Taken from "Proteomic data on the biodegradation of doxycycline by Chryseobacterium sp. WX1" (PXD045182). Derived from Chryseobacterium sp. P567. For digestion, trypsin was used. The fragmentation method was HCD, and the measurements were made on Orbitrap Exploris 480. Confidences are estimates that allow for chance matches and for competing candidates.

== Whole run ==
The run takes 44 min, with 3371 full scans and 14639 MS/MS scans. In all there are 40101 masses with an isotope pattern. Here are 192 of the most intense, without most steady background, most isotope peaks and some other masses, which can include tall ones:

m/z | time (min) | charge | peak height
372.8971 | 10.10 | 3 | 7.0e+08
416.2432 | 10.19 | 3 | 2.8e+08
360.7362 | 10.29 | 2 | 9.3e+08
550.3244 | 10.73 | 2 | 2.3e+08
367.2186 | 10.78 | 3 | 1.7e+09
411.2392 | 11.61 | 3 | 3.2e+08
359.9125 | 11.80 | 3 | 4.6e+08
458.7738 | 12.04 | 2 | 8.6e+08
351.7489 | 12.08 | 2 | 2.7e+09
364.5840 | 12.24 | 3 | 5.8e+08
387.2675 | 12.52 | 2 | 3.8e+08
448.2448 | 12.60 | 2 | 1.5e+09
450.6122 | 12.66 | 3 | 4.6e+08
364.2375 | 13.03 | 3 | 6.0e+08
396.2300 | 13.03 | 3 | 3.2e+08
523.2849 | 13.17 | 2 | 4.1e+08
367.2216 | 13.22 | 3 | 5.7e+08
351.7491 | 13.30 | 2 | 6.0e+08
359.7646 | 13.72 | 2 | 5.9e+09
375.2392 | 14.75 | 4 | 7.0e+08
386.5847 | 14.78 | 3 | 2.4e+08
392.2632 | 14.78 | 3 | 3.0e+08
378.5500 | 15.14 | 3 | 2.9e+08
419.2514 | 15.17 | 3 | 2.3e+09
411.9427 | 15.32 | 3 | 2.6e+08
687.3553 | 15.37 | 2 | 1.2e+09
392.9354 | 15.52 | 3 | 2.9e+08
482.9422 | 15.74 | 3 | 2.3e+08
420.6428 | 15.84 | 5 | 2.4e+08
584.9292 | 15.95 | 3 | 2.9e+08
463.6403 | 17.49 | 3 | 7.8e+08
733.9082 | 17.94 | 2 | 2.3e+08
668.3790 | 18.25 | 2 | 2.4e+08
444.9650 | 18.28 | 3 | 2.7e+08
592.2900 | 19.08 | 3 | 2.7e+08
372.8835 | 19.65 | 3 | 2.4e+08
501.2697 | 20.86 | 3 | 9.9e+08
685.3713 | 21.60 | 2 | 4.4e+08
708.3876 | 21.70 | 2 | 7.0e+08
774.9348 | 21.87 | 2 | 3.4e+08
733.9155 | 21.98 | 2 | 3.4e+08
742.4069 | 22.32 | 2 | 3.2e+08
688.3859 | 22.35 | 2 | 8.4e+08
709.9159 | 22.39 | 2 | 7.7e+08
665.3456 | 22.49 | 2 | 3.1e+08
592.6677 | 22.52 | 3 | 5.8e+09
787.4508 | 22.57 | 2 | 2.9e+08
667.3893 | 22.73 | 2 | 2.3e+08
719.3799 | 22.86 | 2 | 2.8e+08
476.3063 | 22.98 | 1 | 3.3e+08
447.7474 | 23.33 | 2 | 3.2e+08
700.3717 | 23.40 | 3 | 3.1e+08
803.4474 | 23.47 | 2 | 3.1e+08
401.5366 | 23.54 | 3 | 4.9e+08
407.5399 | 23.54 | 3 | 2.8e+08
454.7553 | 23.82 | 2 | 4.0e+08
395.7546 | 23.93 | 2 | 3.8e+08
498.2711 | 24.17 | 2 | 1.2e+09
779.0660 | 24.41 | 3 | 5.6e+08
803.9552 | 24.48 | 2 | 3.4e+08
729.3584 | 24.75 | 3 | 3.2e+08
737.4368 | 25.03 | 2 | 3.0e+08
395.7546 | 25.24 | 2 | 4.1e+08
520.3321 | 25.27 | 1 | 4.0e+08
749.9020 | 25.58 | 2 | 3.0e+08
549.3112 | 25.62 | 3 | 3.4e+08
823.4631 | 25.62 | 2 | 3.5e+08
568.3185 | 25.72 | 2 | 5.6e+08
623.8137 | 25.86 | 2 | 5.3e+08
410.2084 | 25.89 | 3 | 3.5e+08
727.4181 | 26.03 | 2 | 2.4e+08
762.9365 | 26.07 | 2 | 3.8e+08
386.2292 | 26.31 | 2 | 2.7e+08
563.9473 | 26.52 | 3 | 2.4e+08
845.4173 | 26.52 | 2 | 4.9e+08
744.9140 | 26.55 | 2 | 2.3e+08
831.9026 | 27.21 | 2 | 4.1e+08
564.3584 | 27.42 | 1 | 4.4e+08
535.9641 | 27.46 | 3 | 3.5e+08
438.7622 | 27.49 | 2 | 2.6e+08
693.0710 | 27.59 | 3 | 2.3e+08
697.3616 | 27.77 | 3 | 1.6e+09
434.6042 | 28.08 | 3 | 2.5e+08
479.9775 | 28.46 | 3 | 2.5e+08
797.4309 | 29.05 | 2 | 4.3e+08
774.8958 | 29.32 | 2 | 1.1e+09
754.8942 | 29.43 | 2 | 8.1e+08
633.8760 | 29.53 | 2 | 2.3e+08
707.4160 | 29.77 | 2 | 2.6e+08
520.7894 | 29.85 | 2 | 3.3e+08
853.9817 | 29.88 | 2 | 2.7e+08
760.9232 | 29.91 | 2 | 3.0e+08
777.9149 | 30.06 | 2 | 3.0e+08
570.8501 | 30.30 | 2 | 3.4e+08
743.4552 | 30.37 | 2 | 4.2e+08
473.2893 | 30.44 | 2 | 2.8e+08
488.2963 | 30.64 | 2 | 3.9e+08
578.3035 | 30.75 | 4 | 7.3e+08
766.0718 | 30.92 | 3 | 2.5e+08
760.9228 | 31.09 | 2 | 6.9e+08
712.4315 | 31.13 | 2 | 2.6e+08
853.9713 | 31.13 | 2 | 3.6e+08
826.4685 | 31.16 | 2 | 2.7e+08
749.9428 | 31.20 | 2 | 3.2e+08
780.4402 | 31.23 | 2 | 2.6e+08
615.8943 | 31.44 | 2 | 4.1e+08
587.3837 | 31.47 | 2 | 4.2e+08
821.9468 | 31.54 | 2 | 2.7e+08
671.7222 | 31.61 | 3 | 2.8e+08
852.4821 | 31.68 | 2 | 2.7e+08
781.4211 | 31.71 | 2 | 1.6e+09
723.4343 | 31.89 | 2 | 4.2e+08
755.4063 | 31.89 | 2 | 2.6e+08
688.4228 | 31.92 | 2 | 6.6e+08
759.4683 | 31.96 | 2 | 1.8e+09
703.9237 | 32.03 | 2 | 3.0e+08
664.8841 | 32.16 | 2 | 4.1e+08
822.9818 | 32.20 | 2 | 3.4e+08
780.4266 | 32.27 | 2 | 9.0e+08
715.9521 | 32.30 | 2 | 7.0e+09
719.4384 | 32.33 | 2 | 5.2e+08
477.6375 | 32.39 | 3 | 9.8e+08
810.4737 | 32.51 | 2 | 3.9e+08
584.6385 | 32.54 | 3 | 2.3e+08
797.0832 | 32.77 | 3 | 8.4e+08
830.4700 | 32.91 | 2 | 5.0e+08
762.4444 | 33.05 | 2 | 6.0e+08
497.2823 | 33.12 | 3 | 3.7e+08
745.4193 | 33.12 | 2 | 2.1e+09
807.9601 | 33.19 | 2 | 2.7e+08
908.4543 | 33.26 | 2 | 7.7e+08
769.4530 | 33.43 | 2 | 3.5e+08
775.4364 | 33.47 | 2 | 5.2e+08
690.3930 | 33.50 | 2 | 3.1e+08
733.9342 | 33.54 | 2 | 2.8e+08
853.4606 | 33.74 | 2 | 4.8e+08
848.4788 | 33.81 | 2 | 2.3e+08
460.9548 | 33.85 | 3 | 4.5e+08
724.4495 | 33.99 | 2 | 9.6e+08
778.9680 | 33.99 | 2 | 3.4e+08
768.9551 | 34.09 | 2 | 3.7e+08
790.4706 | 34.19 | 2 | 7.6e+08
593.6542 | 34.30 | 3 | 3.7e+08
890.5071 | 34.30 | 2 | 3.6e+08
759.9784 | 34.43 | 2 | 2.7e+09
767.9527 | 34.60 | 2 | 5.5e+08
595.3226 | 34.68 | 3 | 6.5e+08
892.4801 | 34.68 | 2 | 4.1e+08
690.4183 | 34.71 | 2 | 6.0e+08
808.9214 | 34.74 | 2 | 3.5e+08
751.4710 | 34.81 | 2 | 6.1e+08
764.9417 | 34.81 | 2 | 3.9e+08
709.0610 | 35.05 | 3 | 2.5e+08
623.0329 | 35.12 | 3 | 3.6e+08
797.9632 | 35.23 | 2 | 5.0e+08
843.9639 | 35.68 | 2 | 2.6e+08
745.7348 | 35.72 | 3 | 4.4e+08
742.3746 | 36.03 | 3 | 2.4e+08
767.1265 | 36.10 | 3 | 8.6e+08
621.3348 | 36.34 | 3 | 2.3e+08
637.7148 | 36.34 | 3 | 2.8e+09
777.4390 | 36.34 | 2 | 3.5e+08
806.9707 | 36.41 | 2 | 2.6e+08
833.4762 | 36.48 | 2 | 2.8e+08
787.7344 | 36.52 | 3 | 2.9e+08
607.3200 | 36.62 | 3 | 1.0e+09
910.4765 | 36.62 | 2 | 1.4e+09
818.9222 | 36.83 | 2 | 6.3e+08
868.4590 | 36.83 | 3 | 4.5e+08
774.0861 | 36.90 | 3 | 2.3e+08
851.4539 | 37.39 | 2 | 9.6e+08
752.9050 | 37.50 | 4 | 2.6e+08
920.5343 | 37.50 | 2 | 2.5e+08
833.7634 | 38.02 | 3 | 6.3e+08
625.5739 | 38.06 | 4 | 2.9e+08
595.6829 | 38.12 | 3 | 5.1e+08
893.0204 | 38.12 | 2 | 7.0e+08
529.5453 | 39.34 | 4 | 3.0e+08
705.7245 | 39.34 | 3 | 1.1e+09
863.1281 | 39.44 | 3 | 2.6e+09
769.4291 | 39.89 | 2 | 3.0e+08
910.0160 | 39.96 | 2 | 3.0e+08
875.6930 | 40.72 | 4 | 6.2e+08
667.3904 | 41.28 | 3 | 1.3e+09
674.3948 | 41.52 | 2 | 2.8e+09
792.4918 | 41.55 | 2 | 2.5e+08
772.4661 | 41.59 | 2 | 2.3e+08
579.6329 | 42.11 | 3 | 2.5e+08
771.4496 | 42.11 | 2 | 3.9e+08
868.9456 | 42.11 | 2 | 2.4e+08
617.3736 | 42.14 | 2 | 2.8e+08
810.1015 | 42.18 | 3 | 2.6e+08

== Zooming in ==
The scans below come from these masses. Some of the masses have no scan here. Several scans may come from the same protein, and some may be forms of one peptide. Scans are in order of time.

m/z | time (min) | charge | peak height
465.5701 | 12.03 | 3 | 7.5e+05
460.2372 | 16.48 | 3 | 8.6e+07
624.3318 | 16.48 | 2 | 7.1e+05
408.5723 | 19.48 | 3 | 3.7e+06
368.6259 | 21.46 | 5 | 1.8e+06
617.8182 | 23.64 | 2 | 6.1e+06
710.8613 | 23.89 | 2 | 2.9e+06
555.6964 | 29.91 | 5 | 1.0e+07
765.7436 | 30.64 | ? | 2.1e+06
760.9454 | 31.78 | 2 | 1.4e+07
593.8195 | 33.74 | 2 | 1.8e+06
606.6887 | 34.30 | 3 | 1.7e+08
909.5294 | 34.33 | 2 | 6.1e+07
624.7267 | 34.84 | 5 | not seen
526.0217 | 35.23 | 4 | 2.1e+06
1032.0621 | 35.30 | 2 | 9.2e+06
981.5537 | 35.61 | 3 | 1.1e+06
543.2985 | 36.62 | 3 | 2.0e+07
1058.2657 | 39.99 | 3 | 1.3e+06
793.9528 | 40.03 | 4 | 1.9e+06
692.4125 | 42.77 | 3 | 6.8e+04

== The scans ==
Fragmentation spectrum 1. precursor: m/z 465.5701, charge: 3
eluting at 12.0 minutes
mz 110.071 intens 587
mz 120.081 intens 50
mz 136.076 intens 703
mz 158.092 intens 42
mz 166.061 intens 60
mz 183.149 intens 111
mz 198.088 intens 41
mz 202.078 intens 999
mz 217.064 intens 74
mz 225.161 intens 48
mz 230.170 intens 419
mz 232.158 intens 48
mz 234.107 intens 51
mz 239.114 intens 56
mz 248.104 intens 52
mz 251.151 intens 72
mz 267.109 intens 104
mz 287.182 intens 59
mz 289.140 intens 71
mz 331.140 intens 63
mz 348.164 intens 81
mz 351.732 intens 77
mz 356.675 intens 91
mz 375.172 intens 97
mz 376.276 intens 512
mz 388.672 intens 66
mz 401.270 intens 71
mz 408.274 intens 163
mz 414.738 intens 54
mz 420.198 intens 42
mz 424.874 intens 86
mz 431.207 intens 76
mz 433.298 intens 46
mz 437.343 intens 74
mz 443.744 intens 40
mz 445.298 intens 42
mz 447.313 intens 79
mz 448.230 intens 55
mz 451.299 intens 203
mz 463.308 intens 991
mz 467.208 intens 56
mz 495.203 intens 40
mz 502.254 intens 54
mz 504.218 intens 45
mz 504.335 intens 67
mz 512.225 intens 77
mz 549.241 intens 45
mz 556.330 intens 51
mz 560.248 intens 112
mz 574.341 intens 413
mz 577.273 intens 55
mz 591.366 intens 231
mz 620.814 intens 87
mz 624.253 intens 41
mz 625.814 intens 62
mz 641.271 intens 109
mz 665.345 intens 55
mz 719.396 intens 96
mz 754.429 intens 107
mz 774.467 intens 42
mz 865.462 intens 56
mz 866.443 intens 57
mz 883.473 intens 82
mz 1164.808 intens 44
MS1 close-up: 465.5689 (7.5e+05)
What each peak is:
110.07,imm. H
136.08,imm. Y
198.09,b2-CH4SO
230.17,whole tag
232.16,y2²⁺
239.11,internal HE-CO
248.10,b4-NH3²⁺
251.15,internal LH
267.11,internal HE
287.18,y3-H2O²⁺
375.17,b3
376.28,y1
445.30,y2-H2O
448.23,b4-CH4SO
463.31,y2
495.20,b4-NH3
502.25,y6-NH3²⁺
512.23,b4
574.34,y3-NH3
577.27,b5-CH4SO
591.37,y3
641.27,b5
754.43,y4
865.46,y5-H2O
866.44,y5-NH3
883.47,y5
Peptide: M[Oxidation]NLHEYQSK[TMT6plex]
Confidence in the match: 98%
Next best: nothing close
From: Succinate--CoA ligase [ADP-forming] subunit beta (sucC, A0A411DKH7, Chryseobacterium indologenes)

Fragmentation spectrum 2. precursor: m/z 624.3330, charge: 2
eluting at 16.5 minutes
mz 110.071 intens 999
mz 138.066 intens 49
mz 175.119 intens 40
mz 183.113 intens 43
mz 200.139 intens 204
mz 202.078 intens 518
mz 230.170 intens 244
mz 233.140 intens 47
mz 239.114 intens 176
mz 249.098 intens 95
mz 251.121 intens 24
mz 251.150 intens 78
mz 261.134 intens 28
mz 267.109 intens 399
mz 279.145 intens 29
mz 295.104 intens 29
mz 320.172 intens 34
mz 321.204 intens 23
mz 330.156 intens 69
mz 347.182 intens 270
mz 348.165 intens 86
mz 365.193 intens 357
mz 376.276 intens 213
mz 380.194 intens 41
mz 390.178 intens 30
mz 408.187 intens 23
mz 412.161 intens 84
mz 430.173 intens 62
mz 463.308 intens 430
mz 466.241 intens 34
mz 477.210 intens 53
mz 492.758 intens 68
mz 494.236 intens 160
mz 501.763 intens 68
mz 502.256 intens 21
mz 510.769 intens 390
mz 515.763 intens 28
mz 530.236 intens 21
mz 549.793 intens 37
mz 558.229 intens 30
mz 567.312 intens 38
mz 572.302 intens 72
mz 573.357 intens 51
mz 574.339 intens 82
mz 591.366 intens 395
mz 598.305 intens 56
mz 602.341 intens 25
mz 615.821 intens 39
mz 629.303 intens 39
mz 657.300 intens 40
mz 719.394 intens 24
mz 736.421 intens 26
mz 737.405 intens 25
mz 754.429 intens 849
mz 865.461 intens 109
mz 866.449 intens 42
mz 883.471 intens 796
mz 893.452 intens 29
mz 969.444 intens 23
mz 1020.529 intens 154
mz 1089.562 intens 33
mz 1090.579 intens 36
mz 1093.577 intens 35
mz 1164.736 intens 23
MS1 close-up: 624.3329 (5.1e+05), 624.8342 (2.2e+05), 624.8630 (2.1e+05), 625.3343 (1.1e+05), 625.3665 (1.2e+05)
Compared with scan 1, the neutral mass is about 147.04 Da lighter. Shared peaks include scan 1's y1, y2, y3, y4 and y5. Shifted by that mass: that scan's b4 to 365.19 (b3 here), b5 to 494.24 (b4 here).
What each peak is:
110.07,imm. H
200.14,a2
230.17,whole tag
239.11,internal HE-CO
249.10,internal HE-H2O
251.15,internal LH
267.11,internal HE
347.18,b3-H2O
348.17,b3-NH3
365.19,b3
376.28,y1
380.19,internal LHE
412.16,internal HEY-H2O
430.17,internal HEY
463.31,y2
466.24,a4
477.21,b4-NH3
494.24,b4
501.76,y6-H2O²⁺
502.26,y6-NH3²⁺
510.77,y6²⁺
558.23,internal HEYQ
567.31,y7²⁺
573.36,y3-H2O
574.34,y3-NH3
591.37,y3
615.82,prec-NH3²⁺
629.30,a5
657.30,b5
736.42,y4-H2O
737.41,y4-NH3
754.43,y4
865.46,y5-H2O
866.45,y5-NH3
883.47,y5
1020.53,y6
Peptide: NLHEYQSK[TMT6plex]
Confidence in the match: 99%
Next best: nothing close
From: Succinate--CoA ligase [ADP-forming] subunit beta (sucC, A0A411DKH7, Chryseobacterium indologenes)

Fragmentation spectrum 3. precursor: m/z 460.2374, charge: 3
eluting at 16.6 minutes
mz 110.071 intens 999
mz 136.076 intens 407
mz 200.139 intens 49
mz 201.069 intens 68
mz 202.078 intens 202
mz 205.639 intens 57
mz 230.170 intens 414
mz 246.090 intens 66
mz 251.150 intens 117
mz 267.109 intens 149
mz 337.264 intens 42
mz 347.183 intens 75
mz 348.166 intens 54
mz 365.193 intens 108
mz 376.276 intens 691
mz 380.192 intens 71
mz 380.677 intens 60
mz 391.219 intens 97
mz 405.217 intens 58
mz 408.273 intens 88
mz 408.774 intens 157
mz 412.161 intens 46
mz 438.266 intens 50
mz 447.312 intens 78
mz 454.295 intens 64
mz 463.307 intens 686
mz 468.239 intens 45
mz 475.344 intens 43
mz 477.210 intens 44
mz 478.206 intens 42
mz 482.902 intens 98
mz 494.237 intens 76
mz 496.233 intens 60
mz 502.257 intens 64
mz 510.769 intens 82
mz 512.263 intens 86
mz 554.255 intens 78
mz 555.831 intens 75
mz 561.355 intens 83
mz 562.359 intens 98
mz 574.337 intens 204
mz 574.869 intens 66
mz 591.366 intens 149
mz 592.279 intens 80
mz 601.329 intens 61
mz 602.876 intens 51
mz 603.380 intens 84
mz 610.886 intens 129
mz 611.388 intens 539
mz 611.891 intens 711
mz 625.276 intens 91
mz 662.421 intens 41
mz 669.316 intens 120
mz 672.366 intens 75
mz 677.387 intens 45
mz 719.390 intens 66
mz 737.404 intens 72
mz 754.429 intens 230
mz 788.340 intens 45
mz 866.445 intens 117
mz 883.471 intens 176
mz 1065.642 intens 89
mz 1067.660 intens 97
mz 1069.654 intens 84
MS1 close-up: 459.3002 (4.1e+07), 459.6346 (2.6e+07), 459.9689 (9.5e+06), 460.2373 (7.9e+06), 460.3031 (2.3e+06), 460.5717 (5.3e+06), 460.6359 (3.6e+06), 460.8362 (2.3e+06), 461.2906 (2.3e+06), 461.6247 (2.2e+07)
Compared with scan 1, this peptide measures about 16.00 Da lighter. Shared peaks include scan 1's y1, y2, y3, y4 and y5. Shifted by that mass: that scan's b4 to 496.23, b5 to 625.28.
What each peak is:
110.07,imm. H
136.08,imm. Y
230.17,whole tag
246.09,b2
251.15,internal LH
267.11,internal HE
365.19,internal NLH
376.28,y1
380.19,internal LHE
463.31,y2
468.24,a4
494.24,internal NLHE
496.23,b4
502.26,y6-NH3²⁺
510.77,y6²⁺
574.34,y3-NH3
591.37,y3
625.28,b5
737.40,y4-NH3
754.43,y4
788.34,b6
866.45,y5-NH3
883.47,y5
Peptide: MNLHEYQSK[TMT6plex]
Confidence in the match: 99%
Next best: nothing close
From: Succinate--CoA ligase [ADP-forming] subunit beta (sucC, A0A411DKH7, Chryseobacterium indologenes)

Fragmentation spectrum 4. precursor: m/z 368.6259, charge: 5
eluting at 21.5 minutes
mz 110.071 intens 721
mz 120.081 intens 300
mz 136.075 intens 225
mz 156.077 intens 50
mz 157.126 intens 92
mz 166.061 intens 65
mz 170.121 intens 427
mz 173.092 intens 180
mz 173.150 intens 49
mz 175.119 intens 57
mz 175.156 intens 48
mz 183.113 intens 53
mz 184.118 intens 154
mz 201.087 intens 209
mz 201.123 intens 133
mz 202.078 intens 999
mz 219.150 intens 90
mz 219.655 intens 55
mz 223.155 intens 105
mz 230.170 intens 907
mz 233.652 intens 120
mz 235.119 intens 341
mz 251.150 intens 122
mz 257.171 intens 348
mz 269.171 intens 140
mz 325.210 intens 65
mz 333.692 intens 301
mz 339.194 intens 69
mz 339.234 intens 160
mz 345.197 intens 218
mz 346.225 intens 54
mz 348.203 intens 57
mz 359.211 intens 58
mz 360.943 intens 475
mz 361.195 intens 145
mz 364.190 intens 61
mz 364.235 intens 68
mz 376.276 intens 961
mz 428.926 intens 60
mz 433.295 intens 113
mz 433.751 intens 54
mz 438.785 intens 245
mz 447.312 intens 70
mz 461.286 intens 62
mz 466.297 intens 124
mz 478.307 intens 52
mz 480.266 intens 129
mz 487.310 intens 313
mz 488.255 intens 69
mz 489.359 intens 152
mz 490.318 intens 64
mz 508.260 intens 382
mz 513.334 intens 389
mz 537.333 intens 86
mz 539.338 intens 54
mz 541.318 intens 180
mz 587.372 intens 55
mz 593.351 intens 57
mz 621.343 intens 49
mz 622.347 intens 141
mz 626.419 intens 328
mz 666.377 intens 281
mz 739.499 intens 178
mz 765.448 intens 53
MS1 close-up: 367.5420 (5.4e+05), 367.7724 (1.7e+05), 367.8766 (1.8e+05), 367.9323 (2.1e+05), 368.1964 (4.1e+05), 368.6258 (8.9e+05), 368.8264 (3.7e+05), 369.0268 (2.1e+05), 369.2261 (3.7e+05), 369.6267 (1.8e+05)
What each peak is:
110.07,imm. H
173.09,internal AE-CO
183.11,internal VT-H2O
184.12,b1²⁺
201.09,internal AE
201.12,internal VT
223.16,internal HL-CO
230.17,whole tag
233.65,b2²⁺
235.12,internal PH
251.15,internal HL
257.17,y2²⁺
269.17,b3²⁺
325.21,y6³⁺
333.69,b4²⁺
339.23,a1
348.20,internal PHL
364.24,internal HLI
376.28,y1
433.75,b6²⁺
438.79,y5²⁺
461.29,internal PHLI
466.30,b2
487.31,y6²⁺
513.33,y2
537.33,b3
587.37,y8²⁺
626.42,y3
666.38,b4
739.50,y4
765.45,b5
Peptide: [TMT6plex]-HVAEVTPHLIHK[TMT6plex]
Confidence in the match: 99%
Next best: nothing close
From: Succinate--CoA ligase [ADP-forming] subunit beta (sucC, A0A411DKH7, Chryseobacterium indologenes)

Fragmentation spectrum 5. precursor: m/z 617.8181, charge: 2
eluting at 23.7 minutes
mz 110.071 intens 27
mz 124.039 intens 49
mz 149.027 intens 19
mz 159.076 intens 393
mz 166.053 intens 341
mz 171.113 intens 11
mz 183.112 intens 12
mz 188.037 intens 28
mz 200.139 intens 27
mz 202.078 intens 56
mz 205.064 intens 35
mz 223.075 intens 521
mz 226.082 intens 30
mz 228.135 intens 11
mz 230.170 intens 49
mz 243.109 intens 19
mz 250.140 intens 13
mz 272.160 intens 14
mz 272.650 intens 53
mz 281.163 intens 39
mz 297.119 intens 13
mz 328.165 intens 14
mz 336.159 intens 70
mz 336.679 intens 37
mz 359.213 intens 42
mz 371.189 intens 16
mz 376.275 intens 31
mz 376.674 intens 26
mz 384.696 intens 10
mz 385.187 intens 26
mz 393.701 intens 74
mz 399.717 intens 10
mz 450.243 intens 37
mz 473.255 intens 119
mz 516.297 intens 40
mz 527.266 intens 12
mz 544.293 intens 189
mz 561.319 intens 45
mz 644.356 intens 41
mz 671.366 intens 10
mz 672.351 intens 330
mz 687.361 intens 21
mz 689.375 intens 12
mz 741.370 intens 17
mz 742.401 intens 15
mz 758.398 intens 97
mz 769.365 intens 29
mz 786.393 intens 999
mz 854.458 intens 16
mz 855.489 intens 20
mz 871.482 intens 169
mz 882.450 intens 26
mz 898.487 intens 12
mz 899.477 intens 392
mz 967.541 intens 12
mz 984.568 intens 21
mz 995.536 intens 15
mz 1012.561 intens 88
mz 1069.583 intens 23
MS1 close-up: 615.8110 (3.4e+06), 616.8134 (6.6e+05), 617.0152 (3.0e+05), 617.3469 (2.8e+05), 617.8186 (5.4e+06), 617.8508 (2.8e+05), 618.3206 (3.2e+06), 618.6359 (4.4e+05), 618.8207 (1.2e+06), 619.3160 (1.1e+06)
What each peak is:
159.08,y2-CH4SO
166.05,y1
171.11,internal IG
200.14,internal NI-CO
205.06,y2-H2O
223.08,y2
228.14,internal NI
230.17,whole tag
243.11,internal QN
272.16,y3-CH4SO
336.16,y3
359.21,b1
473.26,b2
516.30,a3
527.27,b3-NH3
544.29,b3
644.36,a4
672.35,b4
758.40,a5
769.37,b5-NH3
786.39,b5
871.48,a6
882.45,b6-NH3
899.48,b6
984.57,a7
995.54,b7-NH3
1012.56,b7
1069.58,b8
Peptide: [TMT6plex]-ENAQNIIGM[Oxidation]
Confidence in the match: 99%
Next best: nothing close
From: Succinate--CoA ligase [ADP-forming] subunit beta (sucC, A0A411DKH7, Chryseobacterium indologenes)

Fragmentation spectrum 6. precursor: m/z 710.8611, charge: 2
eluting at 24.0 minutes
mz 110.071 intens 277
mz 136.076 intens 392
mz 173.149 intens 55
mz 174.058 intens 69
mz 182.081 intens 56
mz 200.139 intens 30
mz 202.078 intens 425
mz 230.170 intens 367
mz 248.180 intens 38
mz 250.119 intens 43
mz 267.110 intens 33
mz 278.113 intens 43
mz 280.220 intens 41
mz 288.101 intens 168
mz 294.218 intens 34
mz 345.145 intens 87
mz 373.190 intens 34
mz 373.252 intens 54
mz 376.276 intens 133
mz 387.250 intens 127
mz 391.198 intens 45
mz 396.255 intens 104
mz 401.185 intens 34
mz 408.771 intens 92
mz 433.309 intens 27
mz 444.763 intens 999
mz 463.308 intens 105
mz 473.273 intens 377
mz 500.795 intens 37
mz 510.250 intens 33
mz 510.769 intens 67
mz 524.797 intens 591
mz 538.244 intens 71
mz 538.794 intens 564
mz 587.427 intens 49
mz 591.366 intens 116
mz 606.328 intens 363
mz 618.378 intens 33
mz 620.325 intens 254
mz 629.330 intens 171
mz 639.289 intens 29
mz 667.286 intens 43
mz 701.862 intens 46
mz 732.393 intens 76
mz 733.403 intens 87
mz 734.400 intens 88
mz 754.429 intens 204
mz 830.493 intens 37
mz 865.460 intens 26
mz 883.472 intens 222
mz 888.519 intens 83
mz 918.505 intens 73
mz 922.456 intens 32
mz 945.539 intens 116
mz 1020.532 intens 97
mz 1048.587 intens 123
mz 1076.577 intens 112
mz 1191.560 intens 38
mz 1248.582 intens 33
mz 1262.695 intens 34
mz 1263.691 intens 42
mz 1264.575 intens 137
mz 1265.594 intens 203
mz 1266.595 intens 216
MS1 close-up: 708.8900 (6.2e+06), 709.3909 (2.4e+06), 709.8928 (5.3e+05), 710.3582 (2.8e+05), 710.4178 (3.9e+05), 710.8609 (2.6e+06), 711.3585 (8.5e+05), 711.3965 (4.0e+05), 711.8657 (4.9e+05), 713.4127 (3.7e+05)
Relative to scan 3, this peptide measures about 42.02 Da heavier. Recurring here: that scan's y1, y2, y3, y4, y5 and y6²⁺. Shifted by that mass: scan 3's b2 to 288.10, b4 to 538.24, b5 to 667.29.
What each peak is:
110.07,imm. H
136.08,imm. Y
174.06,b1
230.17,whole tag
288.10,b2
373.19,a3
376.28,y1
401.19,b3
463.31,y2
510.25,a4
510.77,y6²⁺
538.24,b4
591.37,y3
639.29,a5
667.29,b5
754.43,y4
865.46,y5-H2O
883.47,y5
1020.53,y6
Peptide: [Acetyl]-MNLHEYQSK[TMT6plex]
Confidence in the match: 99%
Next best: nothing close
From: Succinate--CoA ligase [ADP-forming] subunit beta (sucC, A0A411DKH7, Chryseobacterium indologenes)

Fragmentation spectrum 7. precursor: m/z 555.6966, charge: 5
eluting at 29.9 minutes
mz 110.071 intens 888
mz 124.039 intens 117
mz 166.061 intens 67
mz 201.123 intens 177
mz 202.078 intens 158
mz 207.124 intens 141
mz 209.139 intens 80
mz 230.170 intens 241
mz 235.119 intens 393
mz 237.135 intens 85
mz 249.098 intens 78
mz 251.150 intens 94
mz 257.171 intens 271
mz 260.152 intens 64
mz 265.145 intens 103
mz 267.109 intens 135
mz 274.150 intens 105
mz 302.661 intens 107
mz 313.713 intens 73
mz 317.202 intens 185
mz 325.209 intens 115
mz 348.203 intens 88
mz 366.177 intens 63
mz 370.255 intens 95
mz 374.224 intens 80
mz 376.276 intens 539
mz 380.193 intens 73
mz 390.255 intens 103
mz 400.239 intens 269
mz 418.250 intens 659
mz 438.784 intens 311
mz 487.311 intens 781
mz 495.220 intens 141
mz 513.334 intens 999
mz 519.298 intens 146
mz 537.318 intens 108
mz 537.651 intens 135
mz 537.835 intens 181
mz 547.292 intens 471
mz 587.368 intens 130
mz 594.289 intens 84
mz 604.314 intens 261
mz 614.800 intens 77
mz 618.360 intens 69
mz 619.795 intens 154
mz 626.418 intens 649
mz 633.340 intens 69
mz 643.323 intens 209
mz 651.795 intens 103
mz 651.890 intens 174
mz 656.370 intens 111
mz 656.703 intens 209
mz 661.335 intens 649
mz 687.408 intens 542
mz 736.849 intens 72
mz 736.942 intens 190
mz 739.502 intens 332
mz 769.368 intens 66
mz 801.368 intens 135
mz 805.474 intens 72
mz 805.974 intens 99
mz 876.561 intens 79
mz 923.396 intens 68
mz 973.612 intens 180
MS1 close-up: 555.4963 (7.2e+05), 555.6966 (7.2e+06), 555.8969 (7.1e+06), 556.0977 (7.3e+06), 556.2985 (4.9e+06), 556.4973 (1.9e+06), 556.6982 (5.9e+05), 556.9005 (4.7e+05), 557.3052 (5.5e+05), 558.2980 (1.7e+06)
Against scan 4, this peptide measures about 935.35 Da heavier. Shared peaks include scan 4's y2, y2²⁺, y3, y4, y5²⁺, y6²⁺, y6³⁺ and y8²⁺. Moved by the same mass, divided by the ion's charge: that scan's b1²⁺ to 651.80 (b10²⁺ here), b3²⁺ to 736.85 (b12²⁺ here), b4²⁺ to 801.37 (b13²⁺ here).
What each peak is:
110.07,imm. H
201.12,internal VT
207.12,internal PH-CO
209.14,internal HV-CO
230.17,whole tag
235.12,internal PH
237.14,internal HV
249.10,internal EH-H2O
251.15,internal HL
257.17,y2²⁺
267.11,internal EH
313.71,y3²⁺
317.20,b1
325.21,y6³⁺
348.20,internal PHL
366.18,internal EHV
370.26,y4²⁺
376.28,y1
380.19,internal IEH
390.26,a2
400.24,b2-H2O
418.25,b2
438.78,y5²⁺
487.31,y6²⁺
495.22,internal DIEH
513.33,y2
519.30,a3
537.32,y12³⁺
537.65,y12³⁺ M+1
537.84,y7²⁺
547.29,b3
587.37,y8²⁺
604.31,b4
626.42,y3
633.34,a5
643.32,b5-H2O
651.80,b10²⁺
651.89,y9²⁺
656.37,y15³⁺
656.70,y15³⁺ M+1
661.34,b5
687.41,y10²⁺
736.85,b12²⁺
736.94,y11²⁺
739.50,y4
801.37,b13²⁺
805.47,y12²⁺
805.97,y12²⁺ M+1
876.56,y5
923.40,b7
973.61,y6
Peptide: [TMT6plex]-STEGGM[Oxidation]DIEHVAEVTPHLIHK[TMT6plex]
Confidence in the match: 99%
Next best: nothing close
From: Succinate--CoA ligase [ADP-forming] subunit beta (sucC, A0A411DKH7, Chryseobacterium indologenes)

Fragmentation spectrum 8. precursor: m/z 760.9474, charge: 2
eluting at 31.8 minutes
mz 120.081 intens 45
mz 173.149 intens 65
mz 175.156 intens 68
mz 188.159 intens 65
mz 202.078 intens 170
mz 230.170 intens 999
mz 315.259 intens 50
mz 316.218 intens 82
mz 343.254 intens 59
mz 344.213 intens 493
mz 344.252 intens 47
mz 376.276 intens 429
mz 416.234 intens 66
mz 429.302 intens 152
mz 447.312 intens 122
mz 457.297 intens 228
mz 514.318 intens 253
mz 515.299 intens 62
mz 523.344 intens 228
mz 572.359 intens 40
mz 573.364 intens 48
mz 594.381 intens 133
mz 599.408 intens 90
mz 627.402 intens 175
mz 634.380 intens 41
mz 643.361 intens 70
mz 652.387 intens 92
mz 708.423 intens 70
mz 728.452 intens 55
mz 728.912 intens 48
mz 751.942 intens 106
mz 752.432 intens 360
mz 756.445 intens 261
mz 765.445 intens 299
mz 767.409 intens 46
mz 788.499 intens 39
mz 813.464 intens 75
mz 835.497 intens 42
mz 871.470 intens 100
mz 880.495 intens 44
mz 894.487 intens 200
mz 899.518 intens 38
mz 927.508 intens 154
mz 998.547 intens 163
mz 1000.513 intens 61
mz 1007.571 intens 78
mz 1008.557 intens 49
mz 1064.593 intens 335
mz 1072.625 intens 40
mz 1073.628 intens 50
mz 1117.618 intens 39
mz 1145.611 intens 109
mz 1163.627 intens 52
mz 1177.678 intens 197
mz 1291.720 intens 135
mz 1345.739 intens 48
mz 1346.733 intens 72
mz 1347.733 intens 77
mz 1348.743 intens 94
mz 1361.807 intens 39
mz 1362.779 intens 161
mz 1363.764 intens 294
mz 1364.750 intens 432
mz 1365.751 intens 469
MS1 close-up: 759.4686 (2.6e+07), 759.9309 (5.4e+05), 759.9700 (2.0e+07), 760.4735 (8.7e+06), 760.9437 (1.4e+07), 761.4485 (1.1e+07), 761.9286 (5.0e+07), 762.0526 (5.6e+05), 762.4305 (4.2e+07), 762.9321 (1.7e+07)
What each peak is:
120.08,imm. F
230.17,whole tag
316.22,a1
344.21,b1
376.28,y1
429.30,a2
457.30,b2
514.32,b3
523.34,y2
594.38,y3
599.41,a4
627.40,b4
708.42,y4
728.45,a5
751.94,prec-H2O²⁺
752.43,prec-NH3²⁺
756.45,b5
765.45,y5
813.46,b6
894.49,y6
899.52,a7
927.51,b7
998.55,b8
1007.57,y7
1064.59,y8
1117.62,a9
1145.61,b9
1177.68,y9
Peptide: [TMT6plex]-NLGLEGNAFK[TMT6plex]
Confidence in the match: 99%
Next best: nothing close
From: Succinate--CoA ligase [ADP-forming] subunit beta (sucC, A0A411DKH7, Chryseobacterium indologenes)

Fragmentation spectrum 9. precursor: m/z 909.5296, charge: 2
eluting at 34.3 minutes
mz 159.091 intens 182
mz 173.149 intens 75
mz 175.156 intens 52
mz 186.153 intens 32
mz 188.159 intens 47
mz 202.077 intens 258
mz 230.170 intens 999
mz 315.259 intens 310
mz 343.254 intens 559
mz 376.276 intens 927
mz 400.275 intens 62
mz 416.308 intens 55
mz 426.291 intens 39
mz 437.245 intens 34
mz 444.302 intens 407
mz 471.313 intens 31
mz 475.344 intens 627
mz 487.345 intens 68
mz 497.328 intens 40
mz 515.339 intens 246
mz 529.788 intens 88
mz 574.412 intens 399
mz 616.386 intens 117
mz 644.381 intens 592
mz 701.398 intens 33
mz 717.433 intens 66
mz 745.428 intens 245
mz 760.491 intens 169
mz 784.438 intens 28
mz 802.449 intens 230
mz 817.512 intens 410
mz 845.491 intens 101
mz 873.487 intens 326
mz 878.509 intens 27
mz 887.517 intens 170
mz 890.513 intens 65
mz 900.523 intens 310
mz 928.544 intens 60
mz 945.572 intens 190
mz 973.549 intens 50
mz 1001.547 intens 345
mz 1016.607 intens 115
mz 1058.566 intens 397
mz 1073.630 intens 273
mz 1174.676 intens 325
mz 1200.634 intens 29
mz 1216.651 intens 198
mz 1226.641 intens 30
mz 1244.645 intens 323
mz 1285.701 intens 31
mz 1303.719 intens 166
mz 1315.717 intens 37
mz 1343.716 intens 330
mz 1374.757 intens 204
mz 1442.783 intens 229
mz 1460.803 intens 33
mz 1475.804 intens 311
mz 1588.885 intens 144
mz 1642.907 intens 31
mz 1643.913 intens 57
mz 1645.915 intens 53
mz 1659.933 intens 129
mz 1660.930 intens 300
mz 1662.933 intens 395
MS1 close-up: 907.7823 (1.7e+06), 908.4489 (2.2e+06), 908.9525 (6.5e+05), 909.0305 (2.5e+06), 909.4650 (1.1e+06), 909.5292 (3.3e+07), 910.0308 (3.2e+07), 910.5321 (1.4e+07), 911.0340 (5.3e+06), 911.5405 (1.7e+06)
What each peak is:
159.09,imm. W
230.17,whole tag
315.26,a1
343.25,b1
376.28,y1
416.31,a2
426.29,b2-H2O
444.30,b2
475.34,y2
487.35,a3
497.33,b3-H2O
515.34,b3
574.41,y3
616.39,a4
644.38,b4
717.43,a5
745.43,b5
760.49,y4
784.44,b6-H2O
802.45,b6
817.51,y5
845.49,a7
873.49,b7
900.52,prec-H2O²⁺
928.54,y6-NH3
945.57,y6
973.55,a8
1001.55,b8
1016.61,y7
1058.57,b9
1073.63,y8
1174.68,y9
1216.65,a10
1226.64,b10-H2O
1244.65,b10
1285.70,y10-H2O
1303.72,y10
1315.72,a11
1343.72,b11
1374.76,y11
1442.78,b12
1475.80,y12
Peptide: [TMT6plex]-LTAETGAQGWVVK[TMT6plex]
Confidence in the match: 99%
Next best: nothing close
From: Succinate--CoA ligase [ADP-forming] subunit beta (sucC, A0A411DKH7, Chryseobacterium indologenes)

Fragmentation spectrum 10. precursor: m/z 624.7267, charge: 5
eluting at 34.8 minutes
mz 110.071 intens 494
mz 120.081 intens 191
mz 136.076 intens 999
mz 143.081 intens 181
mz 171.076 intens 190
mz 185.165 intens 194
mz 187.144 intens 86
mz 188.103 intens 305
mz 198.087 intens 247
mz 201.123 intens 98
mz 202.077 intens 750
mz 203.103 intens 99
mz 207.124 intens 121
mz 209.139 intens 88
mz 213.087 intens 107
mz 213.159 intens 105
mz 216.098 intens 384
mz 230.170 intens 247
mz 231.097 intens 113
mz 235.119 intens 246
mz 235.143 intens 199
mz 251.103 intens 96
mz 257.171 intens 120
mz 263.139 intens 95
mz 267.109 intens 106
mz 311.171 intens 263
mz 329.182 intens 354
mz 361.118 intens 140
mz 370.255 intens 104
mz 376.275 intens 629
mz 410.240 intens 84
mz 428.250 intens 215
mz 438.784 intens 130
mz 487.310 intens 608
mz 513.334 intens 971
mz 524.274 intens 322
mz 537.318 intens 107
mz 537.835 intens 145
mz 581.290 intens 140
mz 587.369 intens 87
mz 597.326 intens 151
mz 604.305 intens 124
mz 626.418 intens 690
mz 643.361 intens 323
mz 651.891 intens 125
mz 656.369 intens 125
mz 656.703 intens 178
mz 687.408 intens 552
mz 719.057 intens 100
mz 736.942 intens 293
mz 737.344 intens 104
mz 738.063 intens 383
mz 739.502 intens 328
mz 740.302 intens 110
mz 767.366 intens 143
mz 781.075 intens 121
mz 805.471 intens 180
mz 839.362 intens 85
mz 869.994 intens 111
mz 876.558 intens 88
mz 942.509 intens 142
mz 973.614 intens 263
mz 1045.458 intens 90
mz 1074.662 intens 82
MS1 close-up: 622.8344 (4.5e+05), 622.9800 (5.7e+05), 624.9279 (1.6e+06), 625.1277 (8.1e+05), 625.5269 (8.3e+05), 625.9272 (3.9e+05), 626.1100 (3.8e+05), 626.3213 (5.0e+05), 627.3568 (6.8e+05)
Relative to scan 4, the neutral mass is about 1280.50 Da heavier. The peaks in common include scan 4's y1, y2, y2²⁺, y3, y4, y5²⁺, y6²⁺ and y8²⁺.
What each peak is:
110.07,imm. H
136.08,imm. Y
185.17,internal IV-CO
188.10,a2
198.09,b2-H2O
201.12,internal VT
203.10,internal TE-CO
207.12,internal PH-CO
213.09,internal TE-H2O
213.16,internal IV
216.10,b2
230.17,whole tag
231.10,internal TE
235.12,internal PH
235.14,internal VY-CO
251.10,internal YS
257.17,y2²⁺
263.14,internal VY
267.11,internal EH
311.17,b3-H2O
329.18,b3
361.12,internal GGMD
370.26,y4²⁺
376.28,y1
410.24,b4-H2O
428.25,b4
438.78,y5²⁺
487.31,y6²⁺
513.33,y2
537.32,y12³⁺
537.84,y7²⁺
587.37,y8²⁺
626.42,y3
651.89,y9²⁺
656.37,y15³⁺
656.70,y15³⁺ M+1
687.41,y10²⁺
719.06,y17³⁺
736.94,y11²⁺
738.06,y18³⁺
739.50,y4
781.08,y19³⁺
805.47,y12²⁺
869.99,y13²⁺
876.56,y5
973.61,y6
1074.66,y7
Peptide: NTIVYSTEGGMDIEHVAEVTPHLIHK[TMT6plex]
Confidence in the match: 99%
Next best: nothing close
From: Succinate--CoA ligase [ADP-forming] subunit beta (sucC, A0A411DKH7, Chryseobacterium indologenes)

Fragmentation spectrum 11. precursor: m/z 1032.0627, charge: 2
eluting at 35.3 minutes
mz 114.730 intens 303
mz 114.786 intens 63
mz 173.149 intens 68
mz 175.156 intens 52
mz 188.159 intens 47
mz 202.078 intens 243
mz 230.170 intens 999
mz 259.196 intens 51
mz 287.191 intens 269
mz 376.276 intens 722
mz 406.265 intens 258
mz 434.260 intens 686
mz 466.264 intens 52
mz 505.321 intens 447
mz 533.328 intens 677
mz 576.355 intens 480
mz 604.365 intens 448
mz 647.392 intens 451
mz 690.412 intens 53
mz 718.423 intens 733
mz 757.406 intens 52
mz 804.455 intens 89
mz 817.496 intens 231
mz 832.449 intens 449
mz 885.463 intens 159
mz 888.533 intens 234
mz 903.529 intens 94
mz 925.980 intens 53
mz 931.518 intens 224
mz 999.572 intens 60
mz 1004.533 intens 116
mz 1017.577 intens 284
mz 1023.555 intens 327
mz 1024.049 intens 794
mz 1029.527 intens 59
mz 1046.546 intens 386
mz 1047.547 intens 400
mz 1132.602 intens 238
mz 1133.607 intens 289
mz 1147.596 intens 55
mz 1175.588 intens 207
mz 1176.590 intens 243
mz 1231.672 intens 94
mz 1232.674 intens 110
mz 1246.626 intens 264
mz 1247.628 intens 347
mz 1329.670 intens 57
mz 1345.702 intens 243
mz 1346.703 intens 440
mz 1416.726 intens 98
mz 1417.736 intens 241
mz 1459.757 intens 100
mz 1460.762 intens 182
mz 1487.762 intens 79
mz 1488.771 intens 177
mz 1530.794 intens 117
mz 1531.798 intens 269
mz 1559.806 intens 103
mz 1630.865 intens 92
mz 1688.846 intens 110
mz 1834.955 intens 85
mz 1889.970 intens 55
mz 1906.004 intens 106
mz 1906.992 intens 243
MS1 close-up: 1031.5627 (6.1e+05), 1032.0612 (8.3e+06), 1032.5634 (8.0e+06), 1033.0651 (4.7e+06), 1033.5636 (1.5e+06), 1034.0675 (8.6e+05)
What each peak is:
230.17,whole tag
259.20,a1
287.19,b1
376.28,y1
406.27,a2
434.26,b2
505.32,y2
533.33,b3
576.36,y3
604.37,b4
647.39,y4
718.42,y5
804.46,a6
817.50,y6
832.45,b6
888.53,y7
903.53,a7
931.52,b7
999.57,y8-H2O
1017.58,y8
1023.56,prec-NH3²⁺
1029.53,b8-NH3
1046.55,b8
1047.55,b8 M+1
1132.60,y9
1133.61,y9 M+1
1147.60,a9
1175.59,b9
1176.59,b9 M+1
1231.67,y10
1232.67,y10 M+1
1246.63,b10
1247.63,b10 M+1
1345.70,b11
1416.73,b12
1459.76,y12
1487.76,b13
1530.79,y13
Peptide: [TMT6plex]-GFVANNVDEAVAAAEK[TMT6plex]
Confidence in the match: 99%
Next best: nothing close
From: Succinate--CoA ligase [ADP-forming] subunit beta (sucC, A0A411DKH7, Chryseobacterium indologenes)

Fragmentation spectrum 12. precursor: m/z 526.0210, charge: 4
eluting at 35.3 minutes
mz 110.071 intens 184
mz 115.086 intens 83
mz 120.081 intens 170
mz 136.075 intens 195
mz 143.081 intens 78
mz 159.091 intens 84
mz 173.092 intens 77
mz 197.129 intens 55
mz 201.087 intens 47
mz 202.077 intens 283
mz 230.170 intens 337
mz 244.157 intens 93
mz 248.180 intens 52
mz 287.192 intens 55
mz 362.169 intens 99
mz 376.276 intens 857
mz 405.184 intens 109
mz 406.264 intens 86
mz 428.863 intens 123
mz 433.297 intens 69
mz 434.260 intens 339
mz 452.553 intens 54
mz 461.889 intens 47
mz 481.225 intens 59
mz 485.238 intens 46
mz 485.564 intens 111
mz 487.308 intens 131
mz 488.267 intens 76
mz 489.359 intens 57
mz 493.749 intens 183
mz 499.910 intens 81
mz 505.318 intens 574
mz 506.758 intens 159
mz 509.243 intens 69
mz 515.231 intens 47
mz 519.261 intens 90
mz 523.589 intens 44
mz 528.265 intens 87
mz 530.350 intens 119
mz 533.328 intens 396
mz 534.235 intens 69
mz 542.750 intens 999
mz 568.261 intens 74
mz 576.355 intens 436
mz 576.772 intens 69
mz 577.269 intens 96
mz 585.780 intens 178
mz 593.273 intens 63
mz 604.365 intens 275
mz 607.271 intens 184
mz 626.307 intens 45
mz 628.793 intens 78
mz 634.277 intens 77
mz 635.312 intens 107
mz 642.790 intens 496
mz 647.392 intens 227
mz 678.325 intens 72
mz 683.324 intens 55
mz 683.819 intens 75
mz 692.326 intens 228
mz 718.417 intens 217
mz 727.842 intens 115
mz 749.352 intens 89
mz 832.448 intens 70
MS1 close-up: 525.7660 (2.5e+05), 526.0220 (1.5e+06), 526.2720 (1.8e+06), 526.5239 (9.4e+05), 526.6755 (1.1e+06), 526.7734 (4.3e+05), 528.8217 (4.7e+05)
Compared with scan 11, the neutral mass is about 37.94 Da heavier. Recurring here: scan 11's b2, b3, b4, b6, y1, y2, y3 and y4.
What each peak is:
115.09,internal AA-CO
120.08,imm. F
143.08,internal AA
173.09,internal EA-CO
201.09,internal EA
230.17,whole tag
244.16,y2-H2O²⁺
287.19,b1
376.28,y1
406.26,a2
434.26,b2
487.31,y2-H2O
505.32,y2
533.33,b3
576.36,y3
576.77,y9-H2O²⁺
577.27,y9-NH3²⁺
585.78,y9²⁺
604.37,b4
626.31,y10-H2O²⁺
635.31,y10²⁺
647.39,y4
683.32,y11-H2O²⁺
683.82,y11-NH3²⁺
749.35,y12²⁺
832.45,b6
Peptide: [TMT6plex]-GFVANNVDEAVAAAEK[TMT6plex], carrying a calcium ion in place of two protons (+37.947 Da) at an undetermined site
Confidence in the match: 90%
Next best: nothing close
From: Succinate--CoA ligase [ADP-forming] subunit beta (sucC, A0A411DKH7, Chryseobacterium indologenes)

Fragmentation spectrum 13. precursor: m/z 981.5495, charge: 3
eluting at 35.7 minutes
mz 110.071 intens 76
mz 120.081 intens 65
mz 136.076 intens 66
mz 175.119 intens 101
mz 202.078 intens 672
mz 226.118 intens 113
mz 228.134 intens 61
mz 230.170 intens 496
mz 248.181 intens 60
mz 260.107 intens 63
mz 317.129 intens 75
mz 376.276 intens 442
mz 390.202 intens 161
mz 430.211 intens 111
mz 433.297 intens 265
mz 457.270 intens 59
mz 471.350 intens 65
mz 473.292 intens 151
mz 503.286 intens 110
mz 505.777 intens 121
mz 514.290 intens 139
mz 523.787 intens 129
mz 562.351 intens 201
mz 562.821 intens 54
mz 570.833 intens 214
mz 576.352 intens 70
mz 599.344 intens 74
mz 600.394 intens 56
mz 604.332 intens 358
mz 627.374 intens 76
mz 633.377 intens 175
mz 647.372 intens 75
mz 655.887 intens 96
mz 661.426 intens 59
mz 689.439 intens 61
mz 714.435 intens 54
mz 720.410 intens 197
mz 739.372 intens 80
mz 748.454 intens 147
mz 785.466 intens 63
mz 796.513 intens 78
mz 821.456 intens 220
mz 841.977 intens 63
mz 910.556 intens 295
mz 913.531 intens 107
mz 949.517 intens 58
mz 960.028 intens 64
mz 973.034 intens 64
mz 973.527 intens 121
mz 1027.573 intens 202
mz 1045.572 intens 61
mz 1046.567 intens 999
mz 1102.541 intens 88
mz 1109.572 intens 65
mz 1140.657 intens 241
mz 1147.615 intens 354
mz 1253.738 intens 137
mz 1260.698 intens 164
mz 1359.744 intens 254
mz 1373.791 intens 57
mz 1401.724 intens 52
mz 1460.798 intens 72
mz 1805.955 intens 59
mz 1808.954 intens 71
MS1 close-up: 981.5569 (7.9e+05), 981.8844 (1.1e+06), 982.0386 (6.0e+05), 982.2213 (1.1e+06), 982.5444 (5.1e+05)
What each peak is:
226.12,internal PQ
228.13,internal NI
230.17,whole tag
260.11,internal MQ
317.13,internal GMQ
376.28,y1
430.21,internal IGMQ
433.30,y2
457.27,b6²⁺
471.35,b2
505.78,b7-NH3²⁺
514.29,b7²⁺
523.79,y8²⁺
570.83,b8²⁺
600.39,b3
627.37,b9²⁺
633.38,y4
647.37,b10-NH3²⁺
655.89,b10²⁺
714.44,b4
720.41,y5
785.47,b5
821.46,y6
841.98,b13²⁺
913.53,b6
949.52,y7
1027.57,b7
1046.57,y8
1140.66,b8
1147.62,y9
1253.74,b9
1260.70,y10
1373.79,y11
Peptide: LK[TMT6plex]ENAQNIIGMQLITPQTSAEGK[TMT6plex]
Confidence in the match: 99%
Next best: nothing close
From: Succinate--CoA ligase [ADP-forming] subunit beta (sucC, A0A411DKH7, Chryseobacterium indologenes)

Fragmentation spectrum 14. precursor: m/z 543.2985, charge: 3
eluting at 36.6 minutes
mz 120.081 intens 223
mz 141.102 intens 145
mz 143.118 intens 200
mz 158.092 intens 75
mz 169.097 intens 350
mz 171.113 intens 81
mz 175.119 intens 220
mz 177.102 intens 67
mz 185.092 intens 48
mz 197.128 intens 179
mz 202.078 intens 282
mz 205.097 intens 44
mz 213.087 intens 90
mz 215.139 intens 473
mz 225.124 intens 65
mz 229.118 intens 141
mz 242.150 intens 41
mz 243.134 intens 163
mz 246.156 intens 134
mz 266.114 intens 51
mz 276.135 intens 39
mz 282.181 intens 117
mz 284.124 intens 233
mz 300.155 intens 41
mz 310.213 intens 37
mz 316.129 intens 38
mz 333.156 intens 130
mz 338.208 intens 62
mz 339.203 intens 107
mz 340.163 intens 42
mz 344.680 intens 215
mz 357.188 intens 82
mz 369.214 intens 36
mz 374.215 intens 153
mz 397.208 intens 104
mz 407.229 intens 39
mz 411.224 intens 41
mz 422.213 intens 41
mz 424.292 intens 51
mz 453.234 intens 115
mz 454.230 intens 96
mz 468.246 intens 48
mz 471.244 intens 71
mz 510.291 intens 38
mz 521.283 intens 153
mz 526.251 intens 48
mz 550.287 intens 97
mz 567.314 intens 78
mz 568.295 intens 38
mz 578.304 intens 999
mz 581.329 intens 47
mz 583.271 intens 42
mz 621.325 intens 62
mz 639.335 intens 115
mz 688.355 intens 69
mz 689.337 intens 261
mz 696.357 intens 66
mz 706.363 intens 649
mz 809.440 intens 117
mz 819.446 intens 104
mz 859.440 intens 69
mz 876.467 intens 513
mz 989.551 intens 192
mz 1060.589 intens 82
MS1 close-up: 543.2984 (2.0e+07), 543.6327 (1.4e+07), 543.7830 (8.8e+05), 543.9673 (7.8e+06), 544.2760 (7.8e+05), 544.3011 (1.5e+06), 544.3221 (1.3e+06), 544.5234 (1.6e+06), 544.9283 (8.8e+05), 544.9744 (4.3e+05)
What each peak is:
120.08,imm. F
141.10,internal PA-CO
143.12,internal LG-CO
158.09,y1-NH3
169.10,internal PA
171.11,internal LG
175.12,y1
177.10,internal GF-CO
185.09,internal DP-CO
205.10,internal GF
213.09,internal DP
215.14,a2
225.12,b2-H2O
229.12,internal ID
242.15,internal LQ
243.13,b2
246.16,y2
276.14,internal FQ
282.18,internal PAL
284.12,internal DPA
333.16,internal QGF
338.21,b3-H2O
339.20,internal PALG
357.19,y3-NH3
374.22,y3
397.21,internal IDPA
453.23,b4-H2O
471.24,b4
521.28,y4
550.29,b5-H2O
568.30,b5
578.30,y5
621.33,b6-H2O
639.34,b6
689.34,y6-NH3
706.36,y6
809.44,b8
819.45,y7
859.44,y8-NH3
876.47,y8
989.55,y9
1060.59,y10
Peptide: EIIDPALGLQGFQAR
Confidence in the match: 50%
Next best: ELIDPAIGLQGFQAR, probability 50%
I/L variants: identical fragment masses.
From: Succinate--CoA ligase [ADP-forming] subunit beta (sucC, A0A411DKH7, Chryseobacterium indologenes)

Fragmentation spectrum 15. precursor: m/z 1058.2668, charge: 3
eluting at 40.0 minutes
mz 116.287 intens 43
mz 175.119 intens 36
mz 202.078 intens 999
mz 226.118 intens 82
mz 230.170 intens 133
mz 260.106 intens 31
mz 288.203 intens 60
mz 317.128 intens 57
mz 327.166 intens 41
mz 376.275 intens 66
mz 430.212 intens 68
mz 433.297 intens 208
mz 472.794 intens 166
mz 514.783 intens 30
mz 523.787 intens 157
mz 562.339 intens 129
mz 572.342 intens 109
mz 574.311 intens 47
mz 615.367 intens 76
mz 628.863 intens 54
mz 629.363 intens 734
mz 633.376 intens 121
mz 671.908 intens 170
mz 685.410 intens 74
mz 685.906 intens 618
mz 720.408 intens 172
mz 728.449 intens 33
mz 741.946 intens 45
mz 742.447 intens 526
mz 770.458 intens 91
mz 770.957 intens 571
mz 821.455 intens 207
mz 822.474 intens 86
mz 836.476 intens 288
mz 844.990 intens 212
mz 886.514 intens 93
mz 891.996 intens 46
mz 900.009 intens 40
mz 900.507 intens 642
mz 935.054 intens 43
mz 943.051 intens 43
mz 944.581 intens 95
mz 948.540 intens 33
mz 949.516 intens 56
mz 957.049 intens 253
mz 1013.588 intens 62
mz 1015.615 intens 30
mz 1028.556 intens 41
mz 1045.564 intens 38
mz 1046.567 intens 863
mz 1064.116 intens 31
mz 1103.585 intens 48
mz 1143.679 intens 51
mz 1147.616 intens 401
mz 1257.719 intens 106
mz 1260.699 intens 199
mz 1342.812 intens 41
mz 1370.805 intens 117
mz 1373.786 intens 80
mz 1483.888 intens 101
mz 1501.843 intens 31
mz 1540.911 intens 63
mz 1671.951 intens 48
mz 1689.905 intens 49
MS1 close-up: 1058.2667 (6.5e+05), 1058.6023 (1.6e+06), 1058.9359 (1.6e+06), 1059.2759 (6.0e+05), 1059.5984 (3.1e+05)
Compared with scan 13, the neutral mass is about 230.15 Da heavier. The peaks in common include that scan's y5, y6, y7, y8, y8²⁺, y9, y10 and y11. Moved by the same mass, divided by the ion's charge: scan 13's b4 to 944.58, b5 to 1015.62, b6 to 1143.68, b6²⁺ to 572.34, b7 to 1257.72.
What each peak is:
226.12,internal PQ
230.17,whole tag
260.11,internal MQ
317.13,internal GMQ
327.17,internal TPQ
376.28,y1
430.21,internal IGMQ
433.30,y2
472.79,b4²⁺
514.78,y8-H2O²⁺
523.79,y8²⁺
562.34,y3
572.34,b6²⁺
574.31,y9²⁺
615.37,y4-H2O
629.36,b7²⁺
633.38,y4
685.91,b8²⁺
720.41,y5
742.45,b9²⁺
770.96,b10²⁺
821.46,y6
836.48,b11²⁺
892.00,b12-NH3²⁺
900.51,b12²⁺
944.58,b4
948.54,b13-NH3²⁺
949.52,y7
957.05,b13²⁺
1013.59,b14²⁺
1015.62,b5
1028.56,y8-H2O
1046.57,y8
1064.12,b15²⁺
1143.68,b6
1147.62,y9
1257.72,b7
1260.70,y10
1342.81,a8
1370.81,b8
1373.79,y11
1483.89,b9
1501.84,y12
1540.91,b10
1671.95,b11
1689.91,y14
Peptide: [TMT6plex]-LK[TMT6plex]EN[Deamidated]AQNIIGMQLITPQTSAEGK[TMT6plex]
Confidence in the match: 95%
Next best: nothing close
From: Succinate--CoA ligase [ADP-forming] subunit beta (sucC, A0A411DKH7, Chryseobacterium indologenes)

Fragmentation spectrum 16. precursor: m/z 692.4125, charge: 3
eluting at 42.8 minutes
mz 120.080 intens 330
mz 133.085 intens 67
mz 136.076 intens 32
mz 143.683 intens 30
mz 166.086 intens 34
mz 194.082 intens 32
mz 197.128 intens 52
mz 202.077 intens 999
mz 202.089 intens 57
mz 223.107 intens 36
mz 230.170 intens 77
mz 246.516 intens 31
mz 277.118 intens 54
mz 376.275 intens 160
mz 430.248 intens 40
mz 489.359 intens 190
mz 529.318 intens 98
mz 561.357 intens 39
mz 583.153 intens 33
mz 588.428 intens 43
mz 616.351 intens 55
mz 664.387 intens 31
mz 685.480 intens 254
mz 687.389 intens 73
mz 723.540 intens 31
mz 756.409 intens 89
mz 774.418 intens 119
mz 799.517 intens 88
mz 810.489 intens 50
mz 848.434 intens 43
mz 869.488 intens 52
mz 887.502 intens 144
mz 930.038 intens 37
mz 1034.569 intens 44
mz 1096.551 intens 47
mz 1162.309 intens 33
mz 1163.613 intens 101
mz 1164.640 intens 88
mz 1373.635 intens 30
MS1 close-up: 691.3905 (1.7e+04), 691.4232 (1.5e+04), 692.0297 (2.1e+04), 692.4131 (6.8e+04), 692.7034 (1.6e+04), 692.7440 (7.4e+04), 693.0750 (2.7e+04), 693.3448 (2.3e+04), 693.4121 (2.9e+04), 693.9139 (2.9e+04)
What each peak is:
120.08,imm. F
197.13,internal PV
230.17,whole tag
277.12,internal FE
376.28,y1
489.36,y2
588.43,y3
616.35,b4
685.48,y4
687.39,b5
756.41,b6-H2O
774.42,b6
799.52,y5
869.49,b7-H2O
887.50,b7
1034.57,b8
1163.61,b9
Peptide: [TMT6plex]-TGIDASLFEINPVLK[TMT6plex]
Confidence in the match: 99%
Next best: nothing close
From: Succinate--CoA ligase [ADP-forming] subunit beta (sucC, A0A411DKH7, Chryseobacterium indologenes)

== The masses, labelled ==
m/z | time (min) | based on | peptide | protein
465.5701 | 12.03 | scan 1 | M[Oxidation]NLHEYQSK[TMT6plex] | sucC
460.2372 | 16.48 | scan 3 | MNLHEYQSK[TMT6plex] | sucC
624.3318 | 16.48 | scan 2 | NLHEYQSK[TMT6plex] | sucC
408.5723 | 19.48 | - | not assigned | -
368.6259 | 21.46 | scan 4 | [TMT6plex]-HVAEVTPHLIHK[TMT6plex] | sucC
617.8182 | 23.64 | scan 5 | [TMT6plex]-ENAQNIIGM[Oxidation] | sucC
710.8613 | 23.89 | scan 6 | [Acetyl]-MNLHEYQSK[TMT6plex] | sucC
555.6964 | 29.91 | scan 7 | [TMT6plex]-STEGGM[Oxidation]DIEHVAEVTPHLIHK[TMT6plex] | sucC
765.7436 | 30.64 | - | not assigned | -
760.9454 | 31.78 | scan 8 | [TMT6plex]-NLGLEGNAFK[TMT6plex] | sucC
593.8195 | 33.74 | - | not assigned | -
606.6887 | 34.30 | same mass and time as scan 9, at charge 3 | [TMT6plex]-LTAETGAQGWVVK[TMT6plex] | sucC
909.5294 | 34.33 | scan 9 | [TMT6plex]-LTAETGAQGWVVK[TMT6plex] | sucC
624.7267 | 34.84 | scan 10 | NTIVYSTEGGMDIEHVAEVTPHLIHK[TMT6plex] | sucC
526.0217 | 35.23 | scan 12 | [TMT6plex]-GFVANNVDEAVAAAEK[TMT6plex] + a calcium ion in place of two protons (+37.947 Da) (site open) | sucC
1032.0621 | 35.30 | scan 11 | [TMT6plex]-GFVANNVDEAVAAAEK[TMT6plex] | sucC
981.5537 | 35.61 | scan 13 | LK[TMT6plex]ENAQNIIGMQLITPQTSAEGK[TMT6plex] | sucC
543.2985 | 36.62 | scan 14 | EIIDPALGLQGFQAR (I or L uncertain) | sucC
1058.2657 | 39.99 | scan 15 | [TMT6plex]-LK[TMT6plex]EN[Deamidated]AQNIIGMQLITPQTSAEGK[TMT6plex] | sucC
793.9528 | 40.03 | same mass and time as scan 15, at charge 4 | [TMT6plex]-LK[TMT6plex]EN[Deamidated]AQNIIGMQLITPQTSAEGK[TMT6plex] | sucC
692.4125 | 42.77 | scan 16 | [TMT6plex]-TGIDASLFEINPVLK[TMT6plex] | sucC

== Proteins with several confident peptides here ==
- Scans 1, 2, 3, 4, 5, 6, 7, 8, 9, 10, 11, 12, 13, 14, 15 and 16: 12 peptides of Succinate--CoA ligase [ADP-forming] subunit beta (sucC, A0A411DKH7, Chryseobacterium indologenes). These scans cover residues 1-9, 22-50, 73-95, 130-170, 175-184 and 198-212 of its 396 residues.